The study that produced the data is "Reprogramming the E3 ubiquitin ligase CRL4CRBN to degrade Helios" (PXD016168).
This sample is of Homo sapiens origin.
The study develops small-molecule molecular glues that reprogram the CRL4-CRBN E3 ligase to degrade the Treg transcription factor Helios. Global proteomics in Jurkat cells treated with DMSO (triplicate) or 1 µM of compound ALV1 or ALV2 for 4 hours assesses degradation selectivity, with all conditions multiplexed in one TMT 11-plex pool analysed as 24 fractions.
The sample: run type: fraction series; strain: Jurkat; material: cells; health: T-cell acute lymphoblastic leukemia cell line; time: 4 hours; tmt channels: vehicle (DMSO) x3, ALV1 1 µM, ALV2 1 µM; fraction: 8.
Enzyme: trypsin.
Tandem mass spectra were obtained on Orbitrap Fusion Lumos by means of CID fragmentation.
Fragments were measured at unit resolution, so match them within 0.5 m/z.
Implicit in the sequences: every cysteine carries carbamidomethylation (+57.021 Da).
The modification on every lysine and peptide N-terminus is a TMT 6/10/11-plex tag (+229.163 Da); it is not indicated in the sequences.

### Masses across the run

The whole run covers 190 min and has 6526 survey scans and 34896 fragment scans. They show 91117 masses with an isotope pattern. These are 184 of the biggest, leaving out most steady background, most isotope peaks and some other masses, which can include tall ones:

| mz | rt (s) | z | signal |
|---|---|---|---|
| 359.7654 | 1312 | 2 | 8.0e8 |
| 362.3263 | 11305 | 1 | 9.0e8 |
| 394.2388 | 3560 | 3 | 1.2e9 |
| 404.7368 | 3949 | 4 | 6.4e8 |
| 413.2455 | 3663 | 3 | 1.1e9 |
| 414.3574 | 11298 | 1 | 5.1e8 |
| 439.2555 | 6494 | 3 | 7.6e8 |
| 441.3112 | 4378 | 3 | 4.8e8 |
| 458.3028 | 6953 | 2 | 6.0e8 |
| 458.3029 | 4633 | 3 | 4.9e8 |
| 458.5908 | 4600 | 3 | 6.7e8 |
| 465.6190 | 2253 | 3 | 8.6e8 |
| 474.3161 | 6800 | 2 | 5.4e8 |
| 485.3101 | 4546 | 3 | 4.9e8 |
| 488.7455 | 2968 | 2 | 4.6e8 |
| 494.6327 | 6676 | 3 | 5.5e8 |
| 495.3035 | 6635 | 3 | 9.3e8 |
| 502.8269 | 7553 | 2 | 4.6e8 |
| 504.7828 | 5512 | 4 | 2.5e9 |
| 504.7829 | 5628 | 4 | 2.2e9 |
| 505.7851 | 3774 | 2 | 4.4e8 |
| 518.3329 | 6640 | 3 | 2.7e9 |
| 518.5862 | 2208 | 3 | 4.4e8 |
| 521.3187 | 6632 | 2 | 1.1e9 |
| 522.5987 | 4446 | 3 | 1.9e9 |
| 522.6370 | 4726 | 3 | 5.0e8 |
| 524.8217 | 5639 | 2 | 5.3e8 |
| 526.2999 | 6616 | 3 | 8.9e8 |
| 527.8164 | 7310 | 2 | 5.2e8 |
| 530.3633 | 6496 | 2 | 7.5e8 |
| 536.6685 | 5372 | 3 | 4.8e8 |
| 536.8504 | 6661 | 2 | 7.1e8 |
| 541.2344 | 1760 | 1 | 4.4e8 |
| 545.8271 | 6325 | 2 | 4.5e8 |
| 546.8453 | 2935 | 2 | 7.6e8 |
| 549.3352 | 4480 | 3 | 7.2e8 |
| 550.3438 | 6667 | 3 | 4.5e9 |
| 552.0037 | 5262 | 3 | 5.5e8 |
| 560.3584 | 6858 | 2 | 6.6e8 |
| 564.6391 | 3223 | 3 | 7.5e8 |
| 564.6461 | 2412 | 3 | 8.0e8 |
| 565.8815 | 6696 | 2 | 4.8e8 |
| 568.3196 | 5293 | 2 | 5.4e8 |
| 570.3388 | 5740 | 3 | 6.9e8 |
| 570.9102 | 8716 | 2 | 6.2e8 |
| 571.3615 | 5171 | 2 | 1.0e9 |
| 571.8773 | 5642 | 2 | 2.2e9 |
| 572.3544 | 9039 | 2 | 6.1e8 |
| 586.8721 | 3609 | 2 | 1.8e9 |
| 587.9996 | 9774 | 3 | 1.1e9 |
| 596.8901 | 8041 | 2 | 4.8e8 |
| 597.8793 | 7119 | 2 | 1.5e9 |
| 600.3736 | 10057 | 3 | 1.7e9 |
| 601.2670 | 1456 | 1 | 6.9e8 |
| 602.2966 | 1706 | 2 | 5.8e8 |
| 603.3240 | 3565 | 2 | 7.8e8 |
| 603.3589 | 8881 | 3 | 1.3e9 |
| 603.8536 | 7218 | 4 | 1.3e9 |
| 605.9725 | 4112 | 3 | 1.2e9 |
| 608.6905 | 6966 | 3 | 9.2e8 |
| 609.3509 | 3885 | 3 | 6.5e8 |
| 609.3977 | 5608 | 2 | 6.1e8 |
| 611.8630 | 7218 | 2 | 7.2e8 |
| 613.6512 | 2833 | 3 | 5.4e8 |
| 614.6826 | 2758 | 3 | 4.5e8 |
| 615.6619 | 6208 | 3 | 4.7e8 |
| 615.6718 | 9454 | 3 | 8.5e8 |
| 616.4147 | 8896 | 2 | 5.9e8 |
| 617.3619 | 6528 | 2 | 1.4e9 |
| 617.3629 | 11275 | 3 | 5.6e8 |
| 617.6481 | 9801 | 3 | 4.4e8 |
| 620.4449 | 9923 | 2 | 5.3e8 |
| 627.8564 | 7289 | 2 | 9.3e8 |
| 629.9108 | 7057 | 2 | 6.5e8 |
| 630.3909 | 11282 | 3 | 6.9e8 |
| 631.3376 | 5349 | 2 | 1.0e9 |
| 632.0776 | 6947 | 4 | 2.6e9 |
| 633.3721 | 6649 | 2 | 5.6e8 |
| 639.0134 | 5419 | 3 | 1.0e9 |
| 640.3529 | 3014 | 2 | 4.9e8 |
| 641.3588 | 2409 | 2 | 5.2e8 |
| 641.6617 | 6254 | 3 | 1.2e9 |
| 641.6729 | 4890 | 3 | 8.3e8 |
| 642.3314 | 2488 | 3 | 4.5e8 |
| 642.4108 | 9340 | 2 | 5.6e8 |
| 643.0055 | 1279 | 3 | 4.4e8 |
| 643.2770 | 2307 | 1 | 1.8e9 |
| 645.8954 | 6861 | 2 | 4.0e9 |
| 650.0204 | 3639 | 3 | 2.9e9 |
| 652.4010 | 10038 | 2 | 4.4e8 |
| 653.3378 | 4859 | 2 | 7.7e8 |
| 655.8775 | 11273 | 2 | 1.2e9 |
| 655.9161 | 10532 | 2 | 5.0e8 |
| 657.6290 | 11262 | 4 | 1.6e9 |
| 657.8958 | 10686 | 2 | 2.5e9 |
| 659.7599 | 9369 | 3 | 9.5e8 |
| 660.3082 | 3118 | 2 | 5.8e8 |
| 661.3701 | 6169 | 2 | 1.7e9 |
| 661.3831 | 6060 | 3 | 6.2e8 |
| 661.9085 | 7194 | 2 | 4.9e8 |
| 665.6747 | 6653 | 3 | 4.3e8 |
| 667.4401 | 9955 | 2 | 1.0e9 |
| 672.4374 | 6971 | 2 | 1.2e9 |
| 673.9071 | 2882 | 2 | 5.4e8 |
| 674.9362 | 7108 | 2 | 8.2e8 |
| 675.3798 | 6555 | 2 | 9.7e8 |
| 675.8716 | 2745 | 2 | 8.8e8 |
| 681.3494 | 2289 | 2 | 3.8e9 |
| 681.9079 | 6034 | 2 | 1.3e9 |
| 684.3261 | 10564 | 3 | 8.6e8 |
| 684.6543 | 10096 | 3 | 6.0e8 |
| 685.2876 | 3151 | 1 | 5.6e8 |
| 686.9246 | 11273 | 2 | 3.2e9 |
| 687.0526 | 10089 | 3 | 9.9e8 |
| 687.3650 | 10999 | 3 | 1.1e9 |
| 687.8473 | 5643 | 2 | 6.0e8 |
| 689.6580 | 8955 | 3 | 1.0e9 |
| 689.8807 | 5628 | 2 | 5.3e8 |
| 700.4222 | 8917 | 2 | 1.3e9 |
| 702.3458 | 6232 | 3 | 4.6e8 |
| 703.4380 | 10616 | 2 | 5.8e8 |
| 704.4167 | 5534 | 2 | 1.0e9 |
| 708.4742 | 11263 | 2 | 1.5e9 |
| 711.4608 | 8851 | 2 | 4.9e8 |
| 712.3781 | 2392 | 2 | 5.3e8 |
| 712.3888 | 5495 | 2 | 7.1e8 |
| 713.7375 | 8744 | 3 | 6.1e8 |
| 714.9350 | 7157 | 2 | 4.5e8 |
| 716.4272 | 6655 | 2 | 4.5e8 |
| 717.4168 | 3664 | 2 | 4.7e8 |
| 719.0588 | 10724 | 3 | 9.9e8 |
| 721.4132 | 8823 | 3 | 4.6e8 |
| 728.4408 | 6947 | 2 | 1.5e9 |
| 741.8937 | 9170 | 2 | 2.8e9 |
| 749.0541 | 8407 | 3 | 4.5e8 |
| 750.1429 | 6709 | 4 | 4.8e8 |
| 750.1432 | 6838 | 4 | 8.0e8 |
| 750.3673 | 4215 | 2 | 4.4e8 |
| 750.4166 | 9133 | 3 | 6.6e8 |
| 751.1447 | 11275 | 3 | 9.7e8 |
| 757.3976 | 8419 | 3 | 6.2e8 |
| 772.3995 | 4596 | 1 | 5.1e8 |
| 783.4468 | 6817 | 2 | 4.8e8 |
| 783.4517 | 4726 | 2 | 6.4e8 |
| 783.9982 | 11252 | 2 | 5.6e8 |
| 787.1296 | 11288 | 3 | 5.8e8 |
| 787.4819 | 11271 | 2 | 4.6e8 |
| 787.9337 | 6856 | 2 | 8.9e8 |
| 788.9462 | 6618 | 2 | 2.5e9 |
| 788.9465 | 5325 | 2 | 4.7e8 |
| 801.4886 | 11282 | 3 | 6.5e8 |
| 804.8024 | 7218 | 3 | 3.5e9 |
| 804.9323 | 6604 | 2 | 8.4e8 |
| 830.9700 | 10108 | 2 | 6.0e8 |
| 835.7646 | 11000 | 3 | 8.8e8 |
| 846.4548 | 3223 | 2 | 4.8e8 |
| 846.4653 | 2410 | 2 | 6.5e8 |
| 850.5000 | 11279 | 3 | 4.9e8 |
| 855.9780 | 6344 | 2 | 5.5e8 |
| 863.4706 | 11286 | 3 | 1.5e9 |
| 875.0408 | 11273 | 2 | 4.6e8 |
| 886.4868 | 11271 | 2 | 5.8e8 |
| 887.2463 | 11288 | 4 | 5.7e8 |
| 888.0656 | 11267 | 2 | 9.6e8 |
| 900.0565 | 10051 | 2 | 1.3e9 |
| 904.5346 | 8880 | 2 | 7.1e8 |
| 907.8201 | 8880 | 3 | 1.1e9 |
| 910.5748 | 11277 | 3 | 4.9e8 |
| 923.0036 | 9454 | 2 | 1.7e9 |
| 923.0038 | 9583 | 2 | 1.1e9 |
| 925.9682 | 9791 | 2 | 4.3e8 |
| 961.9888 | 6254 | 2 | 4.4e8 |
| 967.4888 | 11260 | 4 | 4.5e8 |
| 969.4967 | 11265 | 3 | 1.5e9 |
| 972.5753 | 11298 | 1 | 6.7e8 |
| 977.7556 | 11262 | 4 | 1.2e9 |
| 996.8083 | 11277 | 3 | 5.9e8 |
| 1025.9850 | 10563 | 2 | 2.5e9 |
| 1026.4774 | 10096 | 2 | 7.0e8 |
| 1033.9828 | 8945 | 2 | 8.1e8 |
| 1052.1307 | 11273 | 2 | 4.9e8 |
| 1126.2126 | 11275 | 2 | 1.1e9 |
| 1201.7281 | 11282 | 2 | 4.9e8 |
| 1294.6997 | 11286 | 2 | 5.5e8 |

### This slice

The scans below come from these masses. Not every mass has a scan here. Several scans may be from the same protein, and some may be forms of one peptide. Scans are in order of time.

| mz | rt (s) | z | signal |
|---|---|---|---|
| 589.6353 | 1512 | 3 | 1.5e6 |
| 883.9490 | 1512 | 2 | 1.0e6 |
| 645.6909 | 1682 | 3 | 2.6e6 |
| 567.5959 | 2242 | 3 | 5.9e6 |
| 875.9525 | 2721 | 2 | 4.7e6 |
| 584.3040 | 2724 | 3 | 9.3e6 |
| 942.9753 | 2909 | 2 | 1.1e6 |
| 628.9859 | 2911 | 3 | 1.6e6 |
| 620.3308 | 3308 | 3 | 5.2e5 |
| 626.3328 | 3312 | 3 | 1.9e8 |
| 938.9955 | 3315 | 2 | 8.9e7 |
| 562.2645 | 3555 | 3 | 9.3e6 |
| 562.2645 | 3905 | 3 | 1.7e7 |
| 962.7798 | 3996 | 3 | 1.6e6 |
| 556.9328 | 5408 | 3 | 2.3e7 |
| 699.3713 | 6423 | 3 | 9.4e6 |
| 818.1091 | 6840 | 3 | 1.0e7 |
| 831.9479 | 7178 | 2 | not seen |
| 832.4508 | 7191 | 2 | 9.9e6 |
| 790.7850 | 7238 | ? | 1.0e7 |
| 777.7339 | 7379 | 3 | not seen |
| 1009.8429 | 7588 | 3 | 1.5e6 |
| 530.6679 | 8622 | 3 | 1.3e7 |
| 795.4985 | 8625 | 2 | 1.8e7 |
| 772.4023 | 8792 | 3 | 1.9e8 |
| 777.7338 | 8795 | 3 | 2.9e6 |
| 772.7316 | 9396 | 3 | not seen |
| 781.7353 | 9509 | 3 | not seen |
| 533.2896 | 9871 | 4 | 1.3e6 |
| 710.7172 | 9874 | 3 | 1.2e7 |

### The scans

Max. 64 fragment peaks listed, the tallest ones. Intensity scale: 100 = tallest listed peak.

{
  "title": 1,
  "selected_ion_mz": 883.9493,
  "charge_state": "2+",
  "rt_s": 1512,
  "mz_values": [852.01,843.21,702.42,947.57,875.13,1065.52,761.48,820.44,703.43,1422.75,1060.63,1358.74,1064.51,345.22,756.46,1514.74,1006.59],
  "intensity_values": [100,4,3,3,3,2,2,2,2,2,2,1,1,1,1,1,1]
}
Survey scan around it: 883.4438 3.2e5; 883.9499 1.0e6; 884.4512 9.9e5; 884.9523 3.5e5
Peak assignments:
b1	345.22
y8	761.48
b5	820.44
p-H2O(2+)	875.13
y10	947.57
b7	1006.59
y11	1060.63
y14	1422.75
Suggested sequence: DM[Oxidation]SQISVSQGAGVSR (90%)
Source protein: Nuclear factor of activated T-cells, cytoplasmic 3 (NFATC3, Q12968)

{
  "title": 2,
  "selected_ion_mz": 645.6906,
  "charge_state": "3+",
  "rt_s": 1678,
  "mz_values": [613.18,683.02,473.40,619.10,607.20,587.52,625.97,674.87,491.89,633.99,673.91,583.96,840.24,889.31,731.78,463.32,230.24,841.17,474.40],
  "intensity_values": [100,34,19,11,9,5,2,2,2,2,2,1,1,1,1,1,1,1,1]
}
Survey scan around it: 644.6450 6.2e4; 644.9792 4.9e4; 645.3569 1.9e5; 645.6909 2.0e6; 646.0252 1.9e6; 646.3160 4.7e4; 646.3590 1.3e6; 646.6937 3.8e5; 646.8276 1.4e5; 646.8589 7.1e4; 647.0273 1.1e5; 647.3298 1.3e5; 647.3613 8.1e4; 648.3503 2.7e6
Peak assignments:
y2	473.40
y2 iso1	474.40
b1	587.52
p-H3PO4(3+)	613.18
y11-H3PO4(2+)	625.97
y11(2+)	674.87
b10-H3PO4(2+)	683.02
Suggested sequence: KPGPSGPSES[Phospho]PK (75%)
Source protein: Chromosome alignment-maintaining phosphoprotein 1 (CHAMP1, Q96JM3), if the peptide is right

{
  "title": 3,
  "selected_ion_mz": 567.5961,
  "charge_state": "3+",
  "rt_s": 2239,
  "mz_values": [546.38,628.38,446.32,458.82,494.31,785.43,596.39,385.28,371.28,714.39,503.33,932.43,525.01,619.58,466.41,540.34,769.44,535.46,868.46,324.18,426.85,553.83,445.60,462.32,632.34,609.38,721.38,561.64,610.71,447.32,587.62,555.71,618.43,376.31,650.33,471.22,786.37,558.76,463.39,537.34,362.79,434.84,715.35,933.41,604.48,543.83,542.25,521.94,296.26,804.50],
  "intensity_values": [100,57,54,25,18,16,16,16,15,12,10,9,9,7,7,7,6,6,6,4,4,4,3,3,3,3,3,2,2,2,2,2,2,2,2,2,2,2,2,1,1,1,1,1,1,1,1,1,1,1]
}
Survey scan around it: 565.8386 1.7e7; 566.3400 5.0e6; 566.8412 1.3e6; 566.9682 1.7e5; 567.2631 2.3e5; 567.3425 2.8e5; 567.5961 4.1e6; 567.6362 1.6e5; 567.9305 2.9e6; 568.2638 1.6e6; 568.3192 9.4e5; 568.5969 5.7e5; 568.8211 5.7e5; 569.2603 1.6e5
Peak assignments:
b4(2+)	385.28
b2	446.32
b2 iso1	447.32
b5(2+)	458.82
y4	466.41
b6(2+)	494.31
y9(2+)	535.46
b8-H2O(2+)	609.38
b8(2+)	618.43
y10(2+)	628.38
b3	632.34
y6	714.39
y6 iso1	715.35
b4	769.44
y7	785.43
y7 iso1	786.37
y8	932.43
y8 iso1	933.41
Suggested sequence: TDWHM[Oxidation]AFTGM[Oxidation]SR (99%)
Source protein: Protein PRRC1 (PRRC1, Q96M27)

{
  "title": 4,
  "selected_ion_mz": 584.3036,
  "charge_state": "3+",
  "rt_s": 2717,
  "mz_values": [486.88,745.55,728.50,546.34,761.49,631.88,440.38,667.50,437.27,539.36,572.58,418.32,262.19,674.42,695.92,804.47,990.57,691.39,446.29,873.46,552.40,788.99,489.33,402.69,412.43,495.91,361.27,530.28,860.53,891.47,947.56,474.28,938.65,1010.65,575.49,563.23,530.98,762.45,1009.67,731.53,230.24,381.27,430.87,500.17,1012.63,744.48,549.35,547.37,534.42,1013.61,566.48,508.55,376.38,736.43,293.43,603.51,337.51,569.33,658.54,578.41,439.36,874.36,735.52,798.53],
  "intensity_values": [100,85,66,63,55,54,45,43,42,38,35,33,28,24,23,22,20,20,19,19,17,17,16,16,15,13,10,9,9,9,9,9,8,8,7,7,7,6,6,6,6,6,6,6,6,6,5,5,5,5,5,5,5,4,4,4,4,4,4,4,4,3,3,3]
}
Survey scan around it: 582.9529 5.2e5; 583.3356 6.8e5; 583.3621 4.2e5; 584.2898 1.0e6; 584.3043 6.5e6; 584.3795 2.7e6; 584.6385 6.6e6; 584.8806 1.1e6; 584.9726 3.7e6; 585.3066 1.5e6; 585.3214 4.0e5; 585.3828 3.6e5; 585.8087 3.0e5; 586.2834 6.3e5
Compared with scan 1, the neutral mass is about 16.00 Da lighter. Shared peaks include that scan's y8 and y10. Moved by the same mass: scan 1's b5 to 804.47, b7 to 990.57.
Peak assignments:
y2	262.19
y3	361.27
y8(2+)	381.27
y4	418.32
y9(2+)	430.87
b6(2+)	446.29
y10(2+)	474.28
b7-H2O(2+)	486.88
y5	489.33
b7(2+)	495.91
b8-H2O(2+)	530.28
b8(2+)	539.36
y6	546.34
y6 iso1	547.37
b3	563.23
b9(2+)	603.51
b10(2+)	631.88
b11(2+)	667.50
y7	674.42
b4	691.39
b12(2+)	695.92
b13-H2O(2+)	736.43
b13(2+)	745.55
y8	761.49
y8 iso1	762.45
b14(2+)	788.99
b5	804.47
y9	860.53
b6-H2O	873.46
b6-H2O iso1	874.36
b6	891.47
y10	947.56
b7	990.57
Suggested sequence: DMSQISVSQGAGVSR (99%)
Source protein: Nuclear factor of activated T-cells, cytoplasmic 3 (NFATC3, Q12968)

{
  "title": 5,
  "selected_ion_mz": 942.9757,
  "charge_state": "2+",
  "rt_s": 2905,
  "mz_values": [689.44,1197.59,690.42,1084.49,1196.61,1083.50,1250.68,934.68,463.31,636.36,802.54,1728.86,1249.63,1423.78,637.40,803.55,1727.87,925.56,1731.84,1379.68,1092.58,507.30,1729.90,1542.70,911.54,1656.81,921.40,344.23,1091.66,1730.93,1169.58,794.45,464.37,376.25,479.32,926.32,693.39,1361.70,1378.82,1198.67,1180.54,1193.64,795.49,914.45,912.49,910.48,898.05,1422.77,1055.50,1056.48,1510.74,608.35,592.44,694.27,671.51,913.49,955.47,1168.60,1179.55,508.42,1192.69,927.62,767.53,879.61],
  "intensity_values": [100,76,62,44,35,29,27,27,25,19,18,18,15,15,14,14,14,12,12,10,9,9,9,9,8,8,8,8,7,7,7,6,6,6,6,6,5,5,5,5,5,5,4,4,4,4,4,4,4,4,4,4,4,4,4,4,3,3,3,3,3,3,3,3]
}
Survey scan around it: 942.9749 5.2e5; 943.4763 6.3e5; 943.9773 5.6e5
Peak assignments:
b1	344.23
y1	376.25
y2	463.31
y2 iso1	464.37
a2	479.32
b2	507.30
b2 iso1	508.42
y3	592.44
a3	608.35
b3	636.36
y4-H2O	671.51
y4	689.44
b4	693.39
b5	794.45
y5	802.54
y6-NH3	914.45
a7	1055.50
b7	1083.50
y7	1091.66
a8	1168.60
b8-NH3	1179.55
y8	1192.69
b8	1196.61
y9	1249.63
y10-NH3	1361.70
y10	1378.82
b10	1422.77
Suggested sequence: NYEGTCEIPESK (99%)
Source protein: Nuclear factor of activated T-cells, cytoplasmic 3 (NFATC3, Q12968)

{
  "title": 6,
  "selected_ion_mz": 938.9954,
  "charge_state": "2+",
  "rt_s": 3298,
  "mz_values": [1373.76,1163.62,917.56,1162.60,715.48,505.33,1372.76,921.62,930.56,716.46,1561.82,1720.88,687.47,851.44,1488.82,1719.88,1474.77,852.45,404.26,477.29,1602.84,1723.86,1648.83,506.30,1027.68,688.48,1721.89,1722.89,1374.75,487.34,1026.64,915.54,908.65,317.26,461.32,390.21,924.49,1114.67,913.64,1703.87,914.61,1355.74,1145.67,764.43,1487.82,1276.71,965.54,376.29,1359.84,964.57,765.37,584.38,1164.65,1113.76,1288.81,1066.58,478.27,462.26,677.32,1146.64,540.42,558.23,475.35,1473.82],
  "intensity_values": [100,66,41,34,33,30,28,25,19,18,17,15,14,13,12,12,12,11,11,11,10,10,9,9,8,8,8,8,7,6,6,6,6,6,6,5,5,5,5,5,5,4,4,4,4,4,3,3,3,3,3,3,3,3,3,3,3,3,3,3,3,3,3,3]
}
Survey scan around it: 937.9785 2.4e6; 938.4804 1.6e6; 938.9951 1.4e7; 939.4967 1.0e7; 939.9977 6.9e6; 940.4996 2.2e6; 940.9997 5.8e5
Peak assignments:
b1	317.26
a2	376.29
y3	390.21
b2	404.26
a3	477.29
b3-H2O	487.34
b3	505.33
b3 iso1	506.30
b4-H2O	584.38
y6	677.32
a5	687.47
b5	715.48
b5 iso1	716.46
y7	764.43
y8	851.44
b7	913.64
y9	964.57
b8	1026.64
b9	1113.76
y11-NH3	1145.67
y11-NH3 iso1	1146.64
y11	1162.60
y13-NH3	1355.74
y13	1372.76
y14	1473.82
b13	1487.82
Suggested sequence: SSTPLPTISSSAENTR (99%)
Source protein: Lamina-associated polypeptide 2, isoform alpha (TMPO, P42166)

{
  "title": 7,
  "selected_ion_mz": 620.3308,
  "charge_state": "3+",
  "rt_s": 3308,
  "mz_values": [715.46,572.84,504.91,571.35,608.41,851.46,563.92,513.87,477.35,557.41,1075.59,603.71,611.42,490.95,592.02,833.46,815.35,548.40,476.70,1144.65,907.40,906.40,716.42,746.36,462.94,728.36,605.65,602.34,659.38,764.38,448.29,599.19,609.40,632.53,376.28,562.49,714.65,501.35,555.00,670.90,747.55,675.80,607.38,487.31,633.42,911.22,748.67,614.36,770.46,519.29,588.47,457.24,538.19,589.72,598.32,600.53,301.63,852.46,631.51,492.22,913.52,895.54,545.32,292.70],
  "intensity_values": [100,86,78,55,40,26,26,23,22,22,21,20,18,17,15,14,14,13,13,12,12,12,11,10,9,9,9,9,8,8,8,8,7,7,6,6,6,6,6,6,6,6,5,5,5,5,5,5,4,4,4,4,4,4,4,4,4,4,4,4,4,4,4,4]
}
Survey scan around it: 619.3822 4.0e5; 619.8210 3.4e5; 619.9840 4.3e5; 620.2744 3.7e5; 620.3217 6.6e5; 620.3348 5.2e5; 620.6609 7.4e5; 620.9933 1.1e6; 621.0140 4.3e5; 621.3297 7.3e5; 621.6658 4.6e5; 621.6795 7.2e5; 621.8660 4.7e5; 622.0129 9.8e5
Peak assignments: no ion series assigned
Suggested sequence: unidentified

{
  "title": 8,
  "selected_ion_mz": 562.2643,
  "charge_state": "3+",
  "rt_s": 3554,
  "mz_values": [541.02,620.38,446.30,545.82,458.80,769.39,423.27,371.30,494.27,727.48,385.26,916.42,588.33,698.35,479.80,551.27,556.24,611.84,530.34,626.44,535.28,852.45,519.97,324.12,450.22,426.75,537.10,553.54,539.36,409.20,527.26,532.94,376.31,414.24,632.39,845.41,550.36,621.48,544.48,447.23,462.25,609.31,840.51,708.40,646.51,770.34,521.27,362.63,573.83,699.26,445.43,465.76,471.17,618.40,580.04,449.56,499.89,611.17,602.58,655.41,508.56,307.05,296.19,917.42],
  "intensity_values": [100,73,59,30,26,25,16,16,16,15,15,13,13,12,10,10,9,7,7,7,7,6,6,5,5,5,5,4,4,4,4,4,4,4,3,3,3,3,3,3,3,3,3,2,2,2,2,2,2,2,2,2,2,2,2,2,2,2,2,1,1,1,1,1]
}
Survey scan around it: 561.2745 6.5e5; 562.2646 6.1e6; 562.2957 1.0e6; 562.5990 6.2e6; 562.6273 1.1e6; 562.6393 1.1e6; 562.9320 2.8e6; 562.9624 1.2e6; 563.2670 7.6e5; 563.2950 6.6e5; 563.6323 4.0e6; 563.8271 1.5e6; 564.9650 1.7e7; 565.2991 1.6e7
Against scan 3, the neutral mass is about 16.00 Da lighter. Recurring here: scan 3's b2, b3 and b6(2+). Shifted by that mass, divided by the ion's charge: that scan's y4 to 450.22, y6 to 698.35, y9(2+) to 527.26, y10(2+) to 620.38.
Peak assignments:
y7(2+) or b4(2+)	385.26
b2	446.30
b2 iso1	447.23
y4	450.22
y8(2+) or b5(2+)	458.80
b6(2+)	494.27
y9(2+)	527.26
y5	551.27
p-H2O(3+)	556.24
y10(2+)	620.38
b3	632.39
y6	698.35
y6 iso1	699.26
y7 or b4	769.39
y8 or b5	916.42
Suggested sequence: TDWHM[Oxidation]AFTGMSR (99%)
Source protein: Protein PRRC1 (PRRC1, Q96M27)

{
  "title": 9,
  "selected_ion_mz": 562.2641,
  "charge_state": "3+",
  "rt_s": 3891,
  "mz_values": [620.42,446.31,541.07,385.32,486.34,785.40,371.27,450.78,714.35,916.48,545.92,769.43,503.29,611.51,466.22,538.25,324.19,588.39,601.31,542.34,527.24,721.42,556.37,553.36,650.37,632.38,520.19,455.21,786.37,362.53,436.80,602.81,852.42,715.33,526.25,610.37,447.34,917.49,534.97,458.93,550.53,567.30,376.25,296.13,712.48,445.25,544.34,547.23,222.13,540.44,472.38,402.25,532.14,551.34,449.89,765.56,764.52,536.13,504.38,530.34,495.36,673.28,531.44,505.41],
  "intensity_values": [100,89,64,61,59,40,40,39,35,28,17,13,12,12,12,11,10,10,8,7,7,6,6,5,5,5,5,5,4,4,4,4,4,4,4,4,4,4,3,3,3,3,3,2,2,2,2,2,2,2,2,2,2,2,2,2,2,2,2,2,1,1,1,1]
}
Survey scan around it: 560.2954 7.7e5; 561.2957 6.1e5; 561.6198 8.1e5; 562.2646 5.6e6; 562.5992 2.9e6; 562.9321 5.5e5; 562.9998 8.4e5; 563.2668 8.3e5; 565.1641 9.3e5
Same precursor as scan 8, but 6 min later. A modification may sit on another residue here, which would move the fragments between the two sites. The peaks in common include scan 8's b2, b3, y9(2+) and y10(2+).
Peak assignments:
b4(2+)	385.32
b2	446.31
b2 iso1	447.34
b5(2+)	450.78
y8(2+)	458.93
y4	466.22
b6(2+)	486.34
y9(2+)	527.24
y5	567.30
b8(2+)	610.37
y10-H2O(2+)	611.51
y10(2+)	620.42
b3	632.38
b10(2+)	712.48
y6	714.35
y6 iso1	715.33
b4	769.43
y7	785.40
y7 iso1	786.37
y8	916.48
y8 iso1	917.49
Suggested sequence: TDWHMAFTGM[Oxidation]SR (99%)
Source protein: Protein PRRC1 (PRRC1, Q96M27)

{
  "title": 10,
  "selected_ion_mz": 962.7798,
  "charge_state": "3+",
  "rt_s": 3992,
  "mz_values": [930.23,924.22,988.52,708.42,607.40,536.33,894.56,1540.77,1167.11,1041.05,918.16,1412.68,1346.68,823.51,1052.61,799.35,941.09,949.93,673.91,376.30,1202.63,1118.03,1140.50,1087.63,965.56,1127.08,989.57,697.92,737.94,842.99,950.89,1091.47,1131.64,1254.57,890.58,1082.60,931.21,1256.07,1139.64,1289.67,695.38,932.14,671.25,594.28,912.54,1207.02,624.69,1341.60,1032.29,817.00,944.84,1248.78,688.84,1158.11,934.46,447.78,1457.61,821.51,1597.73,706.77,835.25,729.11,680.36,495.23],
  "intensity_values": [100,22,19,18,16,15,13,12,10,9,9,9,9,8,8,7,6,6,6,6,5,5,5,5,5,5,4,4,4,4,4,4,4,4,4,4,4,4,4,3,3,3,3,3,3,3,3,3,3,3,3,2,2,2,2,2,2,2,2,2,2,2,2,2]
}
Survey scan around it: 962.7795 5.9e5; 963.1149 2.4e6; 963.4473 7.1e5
Peak assignments:
y1	376.30
y2	536.33
b4	594.28
y3	607.40
y10(2+)	673.91
y11-H3PO4(2+)	688.84
b5	695.38
b13-H2O(2+)	697.92
y4	708.42
y11(2+)	737.94
b15(2+)	799.35
y13(2+)	817.00
y5	821.51
b6	823.51
b16(2+)	842.99
y6-H3PO4	890.58
b7	894.56
y16-H3PO4(2+)	912.54
y15(2+)	918.16
p-H3PO4(3+)	930.23
b18-H2O(2+)	941.09
b18(2+)	949.93
b8	965.56
y6	988.52
b20-H3PO4(2+)	1041.05
b9	1052.61
y7	1087.63
b21-H3PO4(2+)	1091.47
b22-H3PO4(2+)	1127.08
b21-H2O(2+)	1131.64
b10	1139.64
b21(2+)	1140.50
b22-H2O(2+)	1167.11
y8	1202.63
b23-H3PO4(2+)	1207.02
y10-H3PO4	1248.78
b11	1254.57
b23(2+)	1256.07
y9	1289.67
b12	1341.60
y10	1346.68
b13	1412.68
b14	1540.77
b15	1597.73
Suggested sequence: GGSYTQAASSDSAQGSDVS[Phospho]LTACK (98%)
Source protein: HLA class I histocompatibility antigen, A alpha chain (HLA-A, P04439)

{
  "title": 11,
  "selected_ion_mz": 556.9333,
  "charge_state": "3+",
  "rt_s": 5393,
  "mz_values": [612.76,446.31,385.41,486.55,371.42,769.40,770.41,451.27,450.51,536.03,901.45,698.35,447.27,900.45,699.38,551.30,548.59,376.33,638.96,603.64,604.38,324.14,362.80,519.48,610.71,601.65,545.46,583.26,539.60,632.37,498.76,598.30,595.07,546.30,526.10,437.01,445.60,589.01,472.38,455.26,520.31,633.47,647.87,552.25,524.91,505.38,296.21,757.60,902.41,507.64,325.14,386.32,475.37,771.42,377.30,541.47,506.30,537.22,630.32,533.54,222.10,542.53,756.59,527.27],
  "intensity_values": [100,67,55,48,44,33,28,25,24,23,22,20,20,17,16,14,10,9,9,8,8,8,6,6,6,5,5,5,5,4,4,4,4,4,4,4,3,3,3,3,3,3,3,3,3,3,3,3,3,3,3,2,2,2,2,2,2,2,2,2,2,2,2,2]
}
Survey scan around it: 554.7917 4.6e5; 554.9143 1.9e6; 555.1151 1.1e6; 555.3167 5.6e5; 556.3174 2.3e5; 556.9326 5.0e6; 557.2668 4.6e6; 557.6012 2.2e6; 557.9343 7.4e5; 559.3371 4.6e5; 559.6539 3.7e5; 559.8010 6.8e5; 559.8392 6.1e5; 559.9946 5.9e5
Against scan 9, the neutral mass is about 15.99 Da lighter. Recurring here: that scan's b2, b3 and b6(2+). Moved by the same mass, divided by the ion's charge: that scan's y5 to 551.30, y6 to 698.35, y9(2+) to 519.48, y10(2+) to 612.76.
Peak assignments:
y7(2+) or b4(2+)	385.41
b2	446.31
b2 iso1	447.27
y8(2+) or b5(2+)	450.51
b6(2+)	486.55
y9(2+)	519.48
y5	551.30
y5 iso1	552.25
a3	604.38
y10(2+)	612.76
b3	632.37
b9(2+)	638.96
y6	698.35
y7 or b4	769.40
y8 or b5	900.45
Suggested sequence: TDWHMAFTGMSR (99%)
Source protein: Protein PRRC1 (PRRC1, Q96M27)

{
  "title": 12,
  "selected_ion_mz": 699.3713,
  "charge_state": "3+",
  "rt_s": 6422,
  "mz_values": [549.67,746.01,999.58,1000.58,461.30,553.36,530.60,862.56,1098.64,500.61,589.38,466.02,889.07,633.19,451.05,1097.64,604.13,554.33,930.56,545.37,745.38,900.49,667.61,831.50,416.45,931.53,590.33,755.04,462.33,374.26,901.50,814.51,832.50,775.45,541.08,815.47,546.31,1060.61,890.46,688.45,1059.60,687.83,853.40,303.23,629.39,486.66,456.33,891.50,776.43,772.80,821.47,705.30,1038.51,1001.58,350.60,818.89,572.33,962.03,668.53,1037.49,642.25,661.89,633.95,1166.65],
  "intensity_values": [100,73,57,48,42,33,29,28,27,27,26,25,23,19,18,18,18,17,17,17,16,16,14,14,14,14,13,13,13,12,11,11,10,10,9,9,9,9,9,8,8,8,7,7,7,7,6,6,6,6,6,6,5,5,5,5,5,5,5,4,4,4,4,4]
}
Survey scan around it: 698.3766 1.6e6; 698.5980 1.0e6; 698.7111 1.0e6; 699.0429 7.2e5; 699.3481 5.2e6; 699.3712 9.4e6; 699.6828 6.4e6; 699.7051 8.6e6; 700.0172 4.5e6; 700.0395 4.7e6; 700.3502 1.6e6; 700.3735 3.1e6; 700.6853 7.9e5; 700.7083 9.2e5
Peak assignments:
y4	456.33
y9(2+) or b7(2+)	500.61
y10(2+)	549.67
y5	553.36
y7	814.51
b6	900.49
b6 iso1	901.50
b7	999.58
y10	1097.64
b9-NH3	1166.65
Suggested sequence: LNEQEGVPSVFNPPPSR (80%)
Source protein: FAS-associated factor 2 (FAF2, Q96CS3), if the peptide is right

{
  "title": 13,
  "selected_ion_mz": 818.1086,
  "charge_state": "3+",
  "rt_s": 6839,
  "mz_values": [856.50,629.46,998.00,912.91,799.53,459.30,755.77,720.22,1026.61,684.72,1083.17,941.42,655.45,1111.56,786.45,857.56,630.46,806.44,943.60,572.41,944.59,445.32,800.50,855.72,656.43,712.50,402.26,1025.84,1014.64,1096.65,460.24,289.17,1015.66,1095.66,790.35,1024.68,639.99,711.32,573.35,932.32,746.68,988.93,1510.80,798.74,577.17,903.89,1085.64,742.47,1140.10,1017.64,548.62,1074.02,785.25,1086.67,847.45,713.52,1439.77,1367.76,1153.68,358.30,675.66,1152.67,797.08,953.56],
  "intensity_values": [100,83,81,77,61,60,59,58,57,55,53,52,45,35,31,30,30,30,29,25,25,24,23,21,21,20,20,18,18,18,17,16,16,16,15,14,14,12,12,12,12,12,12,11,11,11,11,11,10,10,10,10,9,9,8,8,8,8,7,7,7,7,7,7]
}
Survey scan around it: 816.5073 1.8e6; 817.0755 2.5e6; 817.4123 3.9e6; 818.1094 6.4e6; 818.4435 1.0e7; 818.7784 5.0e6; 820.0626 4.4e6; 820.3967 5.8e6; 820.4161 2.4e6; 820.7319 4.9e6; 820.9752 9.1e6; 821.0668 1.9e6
Peak assignments:
y3	289.17
b2	358.30
y4	402.26
b3	445.32
y5	459.30
y5 iso1	460.24
y6	572.41
y6 iso1	573.35
y7	629.46
y7 iso1	630.46
b14-H2O(2+)	639.99
b5	655.45
b5 iso1	656.43
b15-H2O(2+)	675.66
b15(2+)	684.72
b6	712.50
b6 iso1	713.52
b16(2+)	720.22
y8	742.47
b17-H2O(2+)	746.68
b17(2+)	755.77
y9	799.53
y9 iso1	800.50
y10	856.50
y10 iso1	857.56
b21(2+)	912.91
b22(2+)	941.42
y11	943.60
b9	953.56
b23(2+)	998.00
y12	1014.64
b10	1024.68
y13	1085.64
y13 iso1	1086.67
b11	1095.66
b26(2+)	1111.56
b27(2+)	1140.10
b12	1152.67
b15	1367.76
Suggested sequence: GASPLGPGSAAGSGAAASGGLGLGLGGR (99%)
Source protein: Myb/SANT-like DNA-binding domain-containing protein 2 (MSANTD2, Q6P1R3)

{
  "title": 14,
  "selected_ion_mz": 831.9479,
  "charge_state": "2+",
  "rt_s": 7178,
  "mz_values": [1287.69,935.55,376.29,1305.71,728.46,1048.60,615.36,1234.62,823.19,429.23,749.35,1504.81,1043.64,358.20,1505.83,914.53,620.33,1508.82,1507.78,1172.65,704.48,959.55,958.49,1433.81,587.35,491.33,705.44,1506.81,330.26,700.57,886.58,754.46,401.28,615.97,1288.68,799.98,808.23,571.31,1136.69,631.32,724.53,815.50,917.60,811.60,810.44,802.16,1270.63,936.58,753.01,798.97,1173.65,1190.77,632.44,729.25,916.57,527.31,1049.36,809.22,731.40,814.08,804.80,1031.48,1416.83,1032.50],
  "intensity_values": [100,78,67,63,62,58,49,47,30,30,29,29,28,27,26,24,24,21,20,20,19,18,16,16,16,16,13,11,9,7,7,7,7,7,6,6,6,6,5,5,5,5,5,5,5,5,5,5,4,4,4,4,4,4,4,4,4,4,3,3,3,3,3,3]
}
Peak assignments:
a1	330.26
b1	358.20
y1	376.29
a2	401.28
b2	429.23
y2	491.33
a3	587.35
b3	615.36
y3	620.33
b4	728.46
y4-H2O	731.40
y4	749.35
p-H2O(2+)	823.19
a5	886.58
b5	914.53
y5-H2O	917.60
y5	935.55
y5 iso1	936.58
y6-NH3	1031.48
b6	1043.64
y6	1048.60
b7	1172.65
b7 iso1	1173.65
y7	1234.62
b8-NH3	1270.63
b8	1287.69
y8	1305.71
Suggested sequence: QAWLWEEDK (99%)
Source protein: Telomeric repeat-binding factor 1 (TERF1, P54274)

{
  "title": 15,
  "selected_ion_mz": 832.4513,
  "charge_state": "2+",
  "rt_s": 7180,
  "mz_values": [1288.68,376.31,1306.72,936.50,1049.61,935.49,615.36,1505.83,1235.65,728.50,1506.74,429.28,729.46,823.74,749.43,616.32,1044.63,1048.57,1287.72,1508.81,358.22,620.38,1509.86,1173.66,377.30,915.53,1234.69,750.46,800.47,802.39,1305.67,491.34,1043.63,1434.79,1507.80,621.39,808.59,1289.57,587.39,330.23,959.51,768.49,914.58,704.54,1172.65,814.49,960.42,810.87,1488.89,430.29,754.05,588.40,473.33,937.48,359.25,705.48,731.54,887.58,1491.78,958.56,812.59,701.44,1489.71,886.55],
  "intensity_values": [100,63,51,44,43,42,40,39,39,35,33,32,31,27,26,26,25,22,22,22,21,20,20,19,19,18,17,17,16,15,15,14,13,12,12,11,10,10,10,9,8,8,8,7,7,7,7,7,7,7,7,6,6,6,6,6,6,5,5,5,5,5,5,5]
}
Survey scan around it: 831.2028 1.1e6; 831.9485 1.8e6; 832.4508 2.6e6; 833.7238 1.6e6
Peak assignments:
a1	330.23
b1	358.22
y1	376.31
y1 iso1	377.30
b2	429.28
b2 iso1	430.29
y2-H2O	473.33
y2	491.34
a3	587.39
b3	615.36
y3	620.38
y3 iso1	621.39
b4	728.50
y4-H2O	731.54
y4	749.43
p-NH3(2+)	823.74
a5	886.55
b5	914.58
y5	935.49
b6	1043.63
y6	1048.57
b7	1172.65
y7	1234.69
b8 or y8-H2O	1287.72
y8-NH3	1288.68
y8-NH3 iso1	1289.57
y8	1305.67
Suggested sequence: QAWLWEEDK picked at isotope +1 (99%)
Source protein: Telomeric repeat-binding factor 1 (TERF1, P54274)

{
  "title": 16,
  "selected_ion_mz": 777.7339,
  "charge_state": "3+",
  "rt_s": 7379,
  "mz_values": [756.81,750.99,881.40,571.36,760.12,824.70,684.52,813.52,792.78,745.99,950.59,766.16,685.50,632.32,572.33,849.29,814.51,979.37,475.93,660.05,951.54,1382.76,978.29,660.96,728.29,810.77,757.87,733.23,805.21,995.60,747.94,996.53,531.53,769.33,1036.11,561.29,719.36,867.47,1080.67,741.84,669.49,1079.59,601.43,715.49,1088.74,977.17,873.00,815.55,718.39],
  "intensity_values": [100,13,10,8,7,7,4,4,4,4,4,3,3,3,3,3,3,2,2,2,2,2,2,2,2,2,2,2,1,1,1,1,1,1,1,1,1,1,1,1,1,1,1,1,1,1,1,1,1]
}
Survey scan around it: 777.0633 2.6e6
Peak assignments:
y8(2+)	475.93
y5	571.36
y5 iso1	572.33
b4	632.32
y11-H2O(2+)	660.05
y6	684.52
b11-H2O(2+)	750.99
b11(2+)	760.12
y7	813.52
y7 iso1	814.51
b12(2+)	824.70
b13(2+)	881.40
y8	950.59
y8 iso1	951.54
y9	1079.59
Suggested sequence: M[Oxidation]ALAFSEQEEHELPVLSR (99%)
Source protein: SAM and SH3 domain-containing protein 3 (SASH3, O75995)

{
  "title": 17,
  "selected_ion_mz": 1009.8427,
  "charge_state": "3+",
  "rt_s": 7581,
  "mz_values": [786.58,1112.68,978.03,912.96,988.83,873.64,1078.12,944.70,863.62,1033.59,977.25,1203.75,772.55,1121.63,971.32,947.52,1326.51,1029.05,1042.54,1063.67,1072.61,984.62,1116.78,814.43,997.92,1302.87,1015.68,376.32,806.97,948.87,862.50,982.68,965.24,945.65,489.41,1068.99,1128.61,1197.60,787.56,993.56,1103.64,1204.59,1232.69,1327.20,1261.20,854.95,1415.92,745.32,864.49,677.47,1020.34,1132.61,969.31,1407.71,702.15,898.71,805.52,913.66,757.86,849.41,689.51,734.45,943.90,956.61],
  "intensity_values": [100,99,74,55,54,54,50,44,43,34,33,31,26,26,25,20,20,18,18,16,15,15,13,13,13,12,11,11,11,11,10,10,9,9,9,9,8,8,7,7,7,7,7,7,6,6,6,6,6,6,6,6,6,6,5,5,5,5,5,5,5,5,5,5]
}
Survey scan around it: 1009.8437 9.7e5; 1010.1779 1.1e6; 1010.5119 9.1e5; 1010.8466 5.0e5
Peak assignments:
y1	376.32
y2	489.41
y4	689.51
b6-H3PO4	734.45
b5	745.32
b13-H3PO4(2+)	757.86
y5	786.58
y5 iso1	787.56
b13(2+)	806.97
b6-H2O or b14-H3PO4(2+)	814.43
b7-H3PO4	862.50
b14(2+)	863.62
y6	873.64
b15(2+)	912.96
y7	944.70
y7 iso1	945.65
b16-H2O(2+)	947.52
b16(2+)	956.61
p-H3PO4(3+)	977.25
b18-H3PO4(2+)	993.56
b17-H2O(2+)	997.92
y8	1015.68
b19-H3PO4(2+)	1029.05
b18-H2O(2+)	1033.59
b18(2+)	1042.54
b19-H2O(2+)	1068.99
b20-H3PO4(2+)	1072.61
b19(2+)	1078.12
b20-H2O(2+)	1112.68
y9	1116.78
y10	1203.75
b23-H2O(2+)	1261.20
y11	1302.87
b24(2+)	1326.51
y12	1415.92
Suggested sequence: SSS[Phospho]SSSQPEHSAMLVSTAASPSLIK (20%); or SS[Phospho]SSSSQPEHSAMLVSTAASPSLIK (20%); or SSSS[Phospho]SSQPEHSAMLVSTAASPSLIK (15%); or S[Phospho]SSSSSQPEHSAMLVSTAASPSLIK (15%)
Source protein: Lamina-associated polypeptide 2, isoform alpha (TMPO, P42166), if the peptide is right

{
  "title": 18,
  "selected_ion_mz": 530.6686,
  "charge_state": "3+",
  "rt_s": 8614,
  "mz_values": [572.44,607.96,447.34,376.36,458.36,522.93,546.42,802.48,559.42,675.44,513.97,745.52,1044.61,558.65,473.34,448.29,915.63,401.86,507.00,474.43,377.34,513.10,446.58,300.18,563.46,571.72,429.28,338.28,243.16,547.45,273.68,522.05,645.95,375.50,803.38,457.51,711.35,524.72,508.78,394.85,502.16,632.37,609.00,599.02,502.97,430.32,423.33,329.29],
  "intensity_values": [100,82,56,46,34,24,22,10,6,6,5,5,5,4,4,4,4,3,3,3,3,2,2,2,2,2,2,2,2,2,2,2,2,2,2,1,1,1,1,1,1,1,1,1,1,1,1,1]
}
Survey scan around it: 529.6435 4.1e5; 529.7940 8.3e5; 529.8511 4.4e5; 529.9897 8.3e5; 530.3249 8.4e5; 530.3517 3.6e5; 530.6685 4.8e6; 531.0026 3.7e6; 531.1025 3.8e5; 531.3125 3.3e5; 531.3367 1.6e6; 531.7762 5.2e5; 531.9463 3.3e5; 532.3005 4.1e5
Peak assignments:
y1	376.36
y1 iso1	377.34
b6(2+)	401.86
y2-H2O	429.28
y2	447.34
y2 iso1	448.29
b7(2+)	458.36
b8-H2O(2+)	513.97
b8(2+)	522.93
y3	546.42
y3 iso1	547.45
b9-H2O(2+)	563.46
b9(2+)	572.44
b10(2+)	607.96
y4	675.44
b5	745.52
b6	802.48
b6 iso1	803.38
b7	915.63
b8	1044.61
Suggested sequence: SLTTLGLEVAK (99%)
Source protein: Lamina-associated polypeptide 2, isoform alpha (TMPO, P42166)

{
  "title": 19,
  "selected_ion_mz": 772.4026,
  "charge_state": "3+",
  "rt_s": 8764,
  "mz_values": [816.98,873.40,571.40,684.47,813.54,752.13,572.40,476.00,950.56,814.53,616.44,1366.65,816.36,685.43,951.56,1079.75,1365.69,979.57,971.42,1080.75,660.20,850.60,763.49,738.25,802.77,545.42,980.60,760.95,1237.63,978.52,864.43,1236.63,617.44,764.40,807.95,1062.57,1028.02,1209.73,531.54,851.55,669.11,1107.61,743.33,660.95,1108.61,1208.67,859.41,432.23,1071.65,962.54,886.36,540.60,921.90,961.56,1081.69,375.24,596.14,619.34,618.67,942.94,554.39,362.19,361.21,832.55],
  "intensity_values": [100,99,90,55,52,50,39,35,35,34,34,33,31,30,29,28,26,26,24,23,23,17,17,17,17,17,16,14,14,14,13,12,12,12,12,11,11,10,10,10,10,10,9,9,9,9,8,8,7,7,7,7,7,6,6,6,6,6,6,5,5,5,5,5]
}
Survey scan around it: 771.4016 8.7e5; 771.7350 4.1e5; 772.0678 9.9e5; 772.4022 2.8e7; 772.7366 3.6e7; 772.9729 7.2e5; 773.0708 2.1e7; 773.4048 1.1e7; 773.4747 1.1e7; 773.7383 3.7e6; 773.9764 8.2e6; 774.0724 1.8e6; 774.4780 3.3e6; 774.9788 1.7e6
Against scan 16, the neutral mass is about 15.99 Da lighter. Shared peaks include scan 16's y5, y6, y7, y8, y8(2+) and y9. Shifted by that mass, divided by the ion's charge: that scan's b4 to 616.44, b11(2+) to 752.13, b12(2+) to 816.36, b13(2+) to 873.40.
Peak assignments:
b1	361.21
y3	375.24
b2	432.23
y8(2+)	476.00
y9-H2O(2+)	531.54
y9(2+)	540.60
b3	545.42
y5	571.40
y5 iso1	572.40
b4	616.44
b4 iso1	617.44
y11(2+)	669.11
y6	684.47
y6 iso1	685.43
b11(2+)	752.13
b5	763.49
y7	813.54
y7 iso1	814.53
b12(2+)	816.36
b6-H2O	832.55
y14(2+) or b6	850.60
b13(2+)	873.40
y8	950.56
b7-H2O	961.56
b15(2+)	971.42
b7	979.57
b7 iso1	980.60
b16(2+)	1028.02
y9	1079.75
y9 iso1	1080.75
b8	1107.61
y10	1208.67
b9	1236.63
b10	1365.69
Suggested sequence: MALAFSEQEEHELPVLSR (99%)
Source protein: SAM and SH3 domain-containing protein 3 (SASH3, O75995)

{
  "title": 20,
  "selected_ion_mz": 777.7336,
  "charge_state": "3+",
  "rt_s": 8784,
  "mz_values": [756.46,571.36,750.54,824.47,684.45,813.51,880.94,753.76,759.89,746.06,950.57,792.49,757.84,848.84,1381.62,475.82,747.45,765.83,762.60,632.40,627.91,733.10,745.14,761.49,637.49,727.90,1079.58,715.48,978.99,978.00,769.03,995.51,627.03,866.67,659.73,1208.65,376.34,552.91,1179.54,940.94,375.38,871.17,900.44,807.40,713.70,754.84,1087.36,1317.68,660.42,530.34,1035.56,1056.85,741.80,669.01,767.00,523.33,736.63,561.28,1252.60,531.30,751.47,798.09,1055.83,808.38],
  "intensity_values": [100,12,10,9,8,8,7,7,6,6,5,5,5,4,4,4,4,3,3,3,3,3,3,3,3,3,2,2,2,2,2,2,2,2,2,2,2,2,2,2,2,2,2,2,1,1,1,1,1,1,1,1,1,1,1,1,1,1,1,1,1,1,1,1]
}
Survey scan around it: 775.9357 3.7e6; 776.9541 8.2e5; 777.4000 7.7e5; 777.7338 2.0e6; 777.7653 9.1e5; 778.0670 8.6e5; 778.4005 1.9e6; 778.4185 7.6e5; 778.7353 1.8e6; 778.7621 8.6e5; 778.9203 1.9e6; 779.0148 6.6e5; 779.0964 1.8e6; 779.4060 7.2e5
The same precursor as scan 16, but 23 min later. The peaks in common include that scan's b12(2+), b13(2+), y5, y6, y7, y8, y8(2+) and y9.
Peak assignments:
y8(2+)	475.82
y5	571.36
b4	632.40
y6	684.45
b11-H2O(2+)	750.54
b11(2+)	759.89
b5-H2O	761.49
y7	813.51
b12(2+)	824.47
b13(2+)	880.94
y8	950.57
y17(2+)	978.00
b15(2+)	978.99
b7	995.51
y9	1079.58
y10	1208.65
b9	1252.60
b10	1381.62
Suggested sequence: M[Oxidation]ALAFSEQEEHELPVLSR (99%)
Source protein: SAM and SH3 domain-containing protein 3 (SASH3, O75995)

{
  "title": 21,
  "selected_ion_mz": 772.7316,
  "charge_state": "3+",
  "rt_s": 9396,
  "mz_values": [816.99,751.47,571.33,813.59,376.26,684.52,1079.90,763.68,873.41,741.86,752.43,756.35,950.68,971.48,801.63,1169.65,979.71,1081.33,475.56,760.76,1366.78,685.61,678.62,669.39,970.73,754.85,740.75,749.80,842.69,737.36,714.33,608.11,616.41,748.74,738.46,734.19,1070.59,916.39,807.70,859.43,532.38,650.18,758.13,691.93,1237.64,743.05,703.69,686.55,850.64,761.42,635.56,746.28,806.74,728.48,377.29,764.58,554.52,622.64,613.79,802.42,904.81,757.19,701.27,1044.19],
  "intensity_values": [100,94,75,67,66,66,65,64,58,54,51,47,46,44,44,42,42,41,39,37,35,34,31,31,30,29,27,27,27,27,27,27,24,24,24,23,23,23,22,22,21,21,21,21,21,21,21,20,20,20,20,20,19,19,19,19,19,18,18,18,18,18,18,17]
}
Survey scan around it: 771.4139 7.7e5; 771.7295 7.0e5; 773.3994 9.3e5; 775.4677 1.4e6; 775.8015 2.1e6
Against scan 19, the neutral mass is about 0.99 Da heavier. Shared peaks include scan 19's b13(2+), b15(2+), y5, y6, y7, y8, y9 and y11(2+).
Peak assignments:
y5-NH3	554.52
y5	571.33
b4	616.41
y11(2+)	669.39
y6	684.52
y6 iso1	685.61
y12(2+)	734.19
b5	763.68
b5 iso1	764.58
y7	813.59
b12(2+)	816.99
b6	850.64
b13(2+)	873.41
y8	950.68
b15(2+)	971.48
b7	979.71
y9	1079.90
b9	1237.64
b10	1366.78
Suggested sequence: MALAFSEQ[Deamidated]EEHELPVLSR (95%)
Source protein: SAM and SH3 domain-containing protein 3 (SASH3, O75995)

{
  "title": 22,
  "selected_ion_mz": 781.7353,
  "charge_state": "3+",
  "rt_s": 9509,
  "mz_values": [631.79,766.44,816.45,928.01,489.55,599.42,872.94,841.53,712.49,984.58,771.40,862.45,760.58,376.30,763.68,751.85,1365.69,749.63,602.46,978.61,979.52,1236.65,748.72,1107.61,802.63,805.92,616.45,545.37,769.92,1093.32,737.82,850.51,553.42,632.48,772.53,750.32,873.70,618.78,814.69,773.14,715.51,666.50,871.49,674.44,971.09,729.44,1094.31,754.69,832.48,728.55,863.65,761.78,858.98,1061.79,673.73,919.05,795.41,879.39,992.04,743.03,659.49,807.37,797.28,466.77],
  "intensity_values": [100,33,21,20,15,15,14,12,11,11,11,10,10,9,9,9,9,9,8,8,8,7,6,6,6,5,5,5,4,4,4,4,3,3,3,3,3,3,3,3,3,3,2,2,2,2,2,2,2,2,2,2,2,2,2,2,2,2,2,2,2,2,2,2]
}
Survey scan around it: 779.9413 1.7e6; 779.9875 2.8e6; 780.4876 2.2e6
Compared with scan 19, this peptide measures about 28.00 Da heavier. The peaks in common include scan 19's b3, b4, b10, b11(2+), b12(2+), b13(2+) and b15(2+). Moved by the same mass: scan 19's y5 to 599.42, y6 to 712.49, y7 to 841.53, y8 to 978.61.
Peak assignments:
b3	545.37
y5	599.42
b4	616.45
y6	712.49
b11(2+)	751.85
b12(2+)	816.45
b6-H2O	832.48
y7	841.53
b6	850.51
b13(2+)	872.94
b15(2+)	971.09
y8	978.61
b10	1365.69
Suggested sequence: MALAFSEQEEHELPVLS[Formyl]R (85%)
Source protein: SAM and SH3 domain-containing protein 3 (SASH3, O75995)

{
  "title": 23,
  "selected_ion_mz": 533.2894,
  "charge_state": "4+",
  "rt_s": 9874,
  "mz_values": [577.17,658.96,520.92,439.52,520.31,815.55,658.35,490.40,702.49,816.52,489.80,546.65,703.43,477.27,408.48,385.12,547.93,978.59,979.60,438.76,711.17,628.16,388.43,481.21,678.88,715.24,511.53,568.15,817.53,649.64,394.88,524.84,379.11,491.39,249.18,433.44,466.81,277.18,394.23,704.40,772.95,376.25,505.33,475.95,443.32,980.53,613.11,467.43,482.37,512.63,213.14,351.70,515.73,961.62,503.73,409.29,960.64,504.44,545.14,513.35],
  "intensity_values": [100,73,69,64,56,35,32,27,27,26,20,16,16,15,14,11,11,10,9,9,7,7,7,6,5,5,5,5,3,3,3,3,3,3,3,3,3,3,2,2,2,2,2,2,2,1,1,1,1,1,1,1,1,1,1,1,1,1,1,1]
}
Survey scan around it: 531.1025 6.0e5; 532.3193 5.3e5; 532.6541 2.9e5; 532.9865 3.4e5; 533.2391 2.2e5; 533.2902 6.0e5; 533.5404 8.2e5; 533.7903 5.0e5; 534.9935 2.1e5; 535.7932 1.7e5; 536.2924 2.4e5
Peak assignments:
y1	376.25
y7(3+)	385.12
y4(2+)	388.43
b5(2+)	408.48
y5(2+)	438.76
y8(3+)	439.52
y9(3+)	477.27
b6(2+)	489.80
b2	490.40
b2 iso1	491.39
y6(2+)	520.31
b7(2+)	546.65
y11(3+)	547.93
y7(2+)	577.17
b8(2+)	628.16
y8(2+)	658.35
b4	702.49
b4 iso1	703.43
y9(2+)	715.24
b5	815.55
b6	978.59
Suggested sequence: FIPDIYIYTDHM[Oxidation]K (99%)
Source protein: RNA 3'-terminal phosphate cyclase-like protein (RCL1, Q9Y2P8)

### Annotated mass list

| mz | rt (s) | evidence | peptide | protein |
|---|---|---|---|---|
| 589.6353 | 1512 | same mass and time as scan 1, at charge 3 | DM[Oxidation]SQISVSQGAGVSR | NFATC3 |
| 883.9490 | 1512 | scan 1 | DM[Oxidation]SQISVSQGAGVSR | NFATC3 |
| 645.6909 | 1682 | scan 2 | KPGPSGPSES[Phospho]PK (uncertain) | CHAMP1, if the peptide is right |
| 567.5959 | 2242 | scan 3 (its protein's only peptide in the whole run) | TDWHM[Oxidation]AFTGM[Oxidation]SR | PRRC1 (rests on one peptide) |
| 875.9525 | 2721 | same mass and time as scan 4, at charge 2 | DMSQISVSQGAGVSR | NFATC3 |
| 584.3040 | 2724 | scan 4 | DMSQISVSQGAGVSR | NFATC3 |
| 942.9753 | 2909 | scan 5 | NYEGTCEIPESK | NFATC3 |
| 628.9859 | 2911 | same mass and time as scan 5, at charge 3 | NYEGTCEIPESK | NFATC3 |
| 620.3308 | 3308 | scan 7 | unknown | - |
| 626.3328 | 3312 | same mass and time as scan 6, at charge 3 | SSTPLPTISSSAENTR | TMPO |
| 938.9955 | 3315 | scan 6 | SSTPLPTISSSAENTR | TMPO |
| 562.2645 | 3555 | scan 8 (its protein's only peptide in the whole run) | TDWHM[Oxidation]AFTGMSR | PRRC1 (rests on one peptide) |
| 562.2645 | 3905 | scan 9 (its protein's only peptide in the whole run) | TDWHMAFTGM[Oxidation]SR | PRRC1 (rests on one peptide) |
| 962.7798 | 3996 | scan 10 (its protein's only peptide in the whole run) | GGSYTQAASSDSAQGSDVS[Phospho]LTACK | HLA-A (rests on one peptide) |
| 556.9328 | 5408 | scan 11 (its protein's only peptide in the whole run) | TDWHMAFTGMSR | PRRC1 (rests on one peptide) |
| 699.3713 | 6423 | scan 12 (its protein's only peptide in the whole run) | LNEQEGVPSVFNPPPSR (uncertain) | FAF2, if the peptide is right (rests on one peptide) |
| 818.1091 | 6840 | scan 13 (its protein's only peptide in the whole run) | GASPLGPGSAAGSGAAASGGLGLGLGGR | MSANTD2 (rests on one peptide) |
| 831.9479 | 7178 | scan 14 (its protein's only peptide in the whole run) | QAWLWEEDK | TERF1 (rests on one peptide) |
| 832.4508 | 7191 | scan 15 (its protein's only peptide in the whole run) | QAWLWEEDK picked at isotope +1 | TERF1 (rests on one peptide) |
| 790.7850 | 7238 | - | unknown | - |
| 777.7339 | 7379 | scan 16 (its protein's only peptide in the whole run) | M[Oxidation]ALAFSEQEEHELPVLSR | SASH3 (rests on one peptide) |
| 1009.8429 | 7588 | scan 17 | SSS[Phospho]SSSQPEHSAMLVSTAASPSLIK (only a guess) | TMPO, if the peptide is right |
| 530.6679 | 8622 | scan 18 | SLTTLGLEVAK | TMPO |
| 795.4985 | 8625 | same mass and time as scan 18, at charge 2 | SLTTLGLEVAK | TMPO |
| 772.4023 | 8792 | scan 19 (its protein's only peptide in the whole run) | MALAFSEQEEHELPVLSR | SASH3 (rests on one peptide) |
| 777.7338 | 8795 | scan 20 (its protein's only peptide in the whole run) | M[Oxidation]ALAFSEQEEHELPVLSR | SASH3 (rests on one peptide) |
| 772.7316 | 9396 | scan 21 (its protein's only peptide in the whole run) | MALAFSEQ[Deamidated]EEHELPVLSR | SASH3 (rests on one peptide) |
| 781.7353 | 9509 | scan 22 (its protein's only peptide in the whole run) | MALAFSEQEEHELPVLS[Formyl]R | SASH3 (rests on one peptide) |
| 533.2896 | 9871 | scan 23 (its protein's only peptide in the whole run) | FIPDIYIYTDHM[Oxidation]K | RCL1 (rests on one peptide) |
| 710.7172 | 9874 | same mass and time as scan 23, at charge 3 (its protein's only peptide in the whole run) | FIPDIYIYTDHM[Oxidation]K | RCL1 (rests on one peptide) |

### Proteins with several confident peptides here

- Scans 1, 4 and 5: 2 peptides of Nuclear factor of activated T-cells, cytoplasmic 3 (NFATC3, Q12968). These scans cover residues 85-96 and 1043-1057 of its 1075 residues.
- Scans 6 and 18: 2 peptides of Lamina-associated polypeptide 2, isoform alpha (TMPO, P42166). These scans cover residues 158-173 and 468-478 of its 694 residues. Scan 17 may belong here too.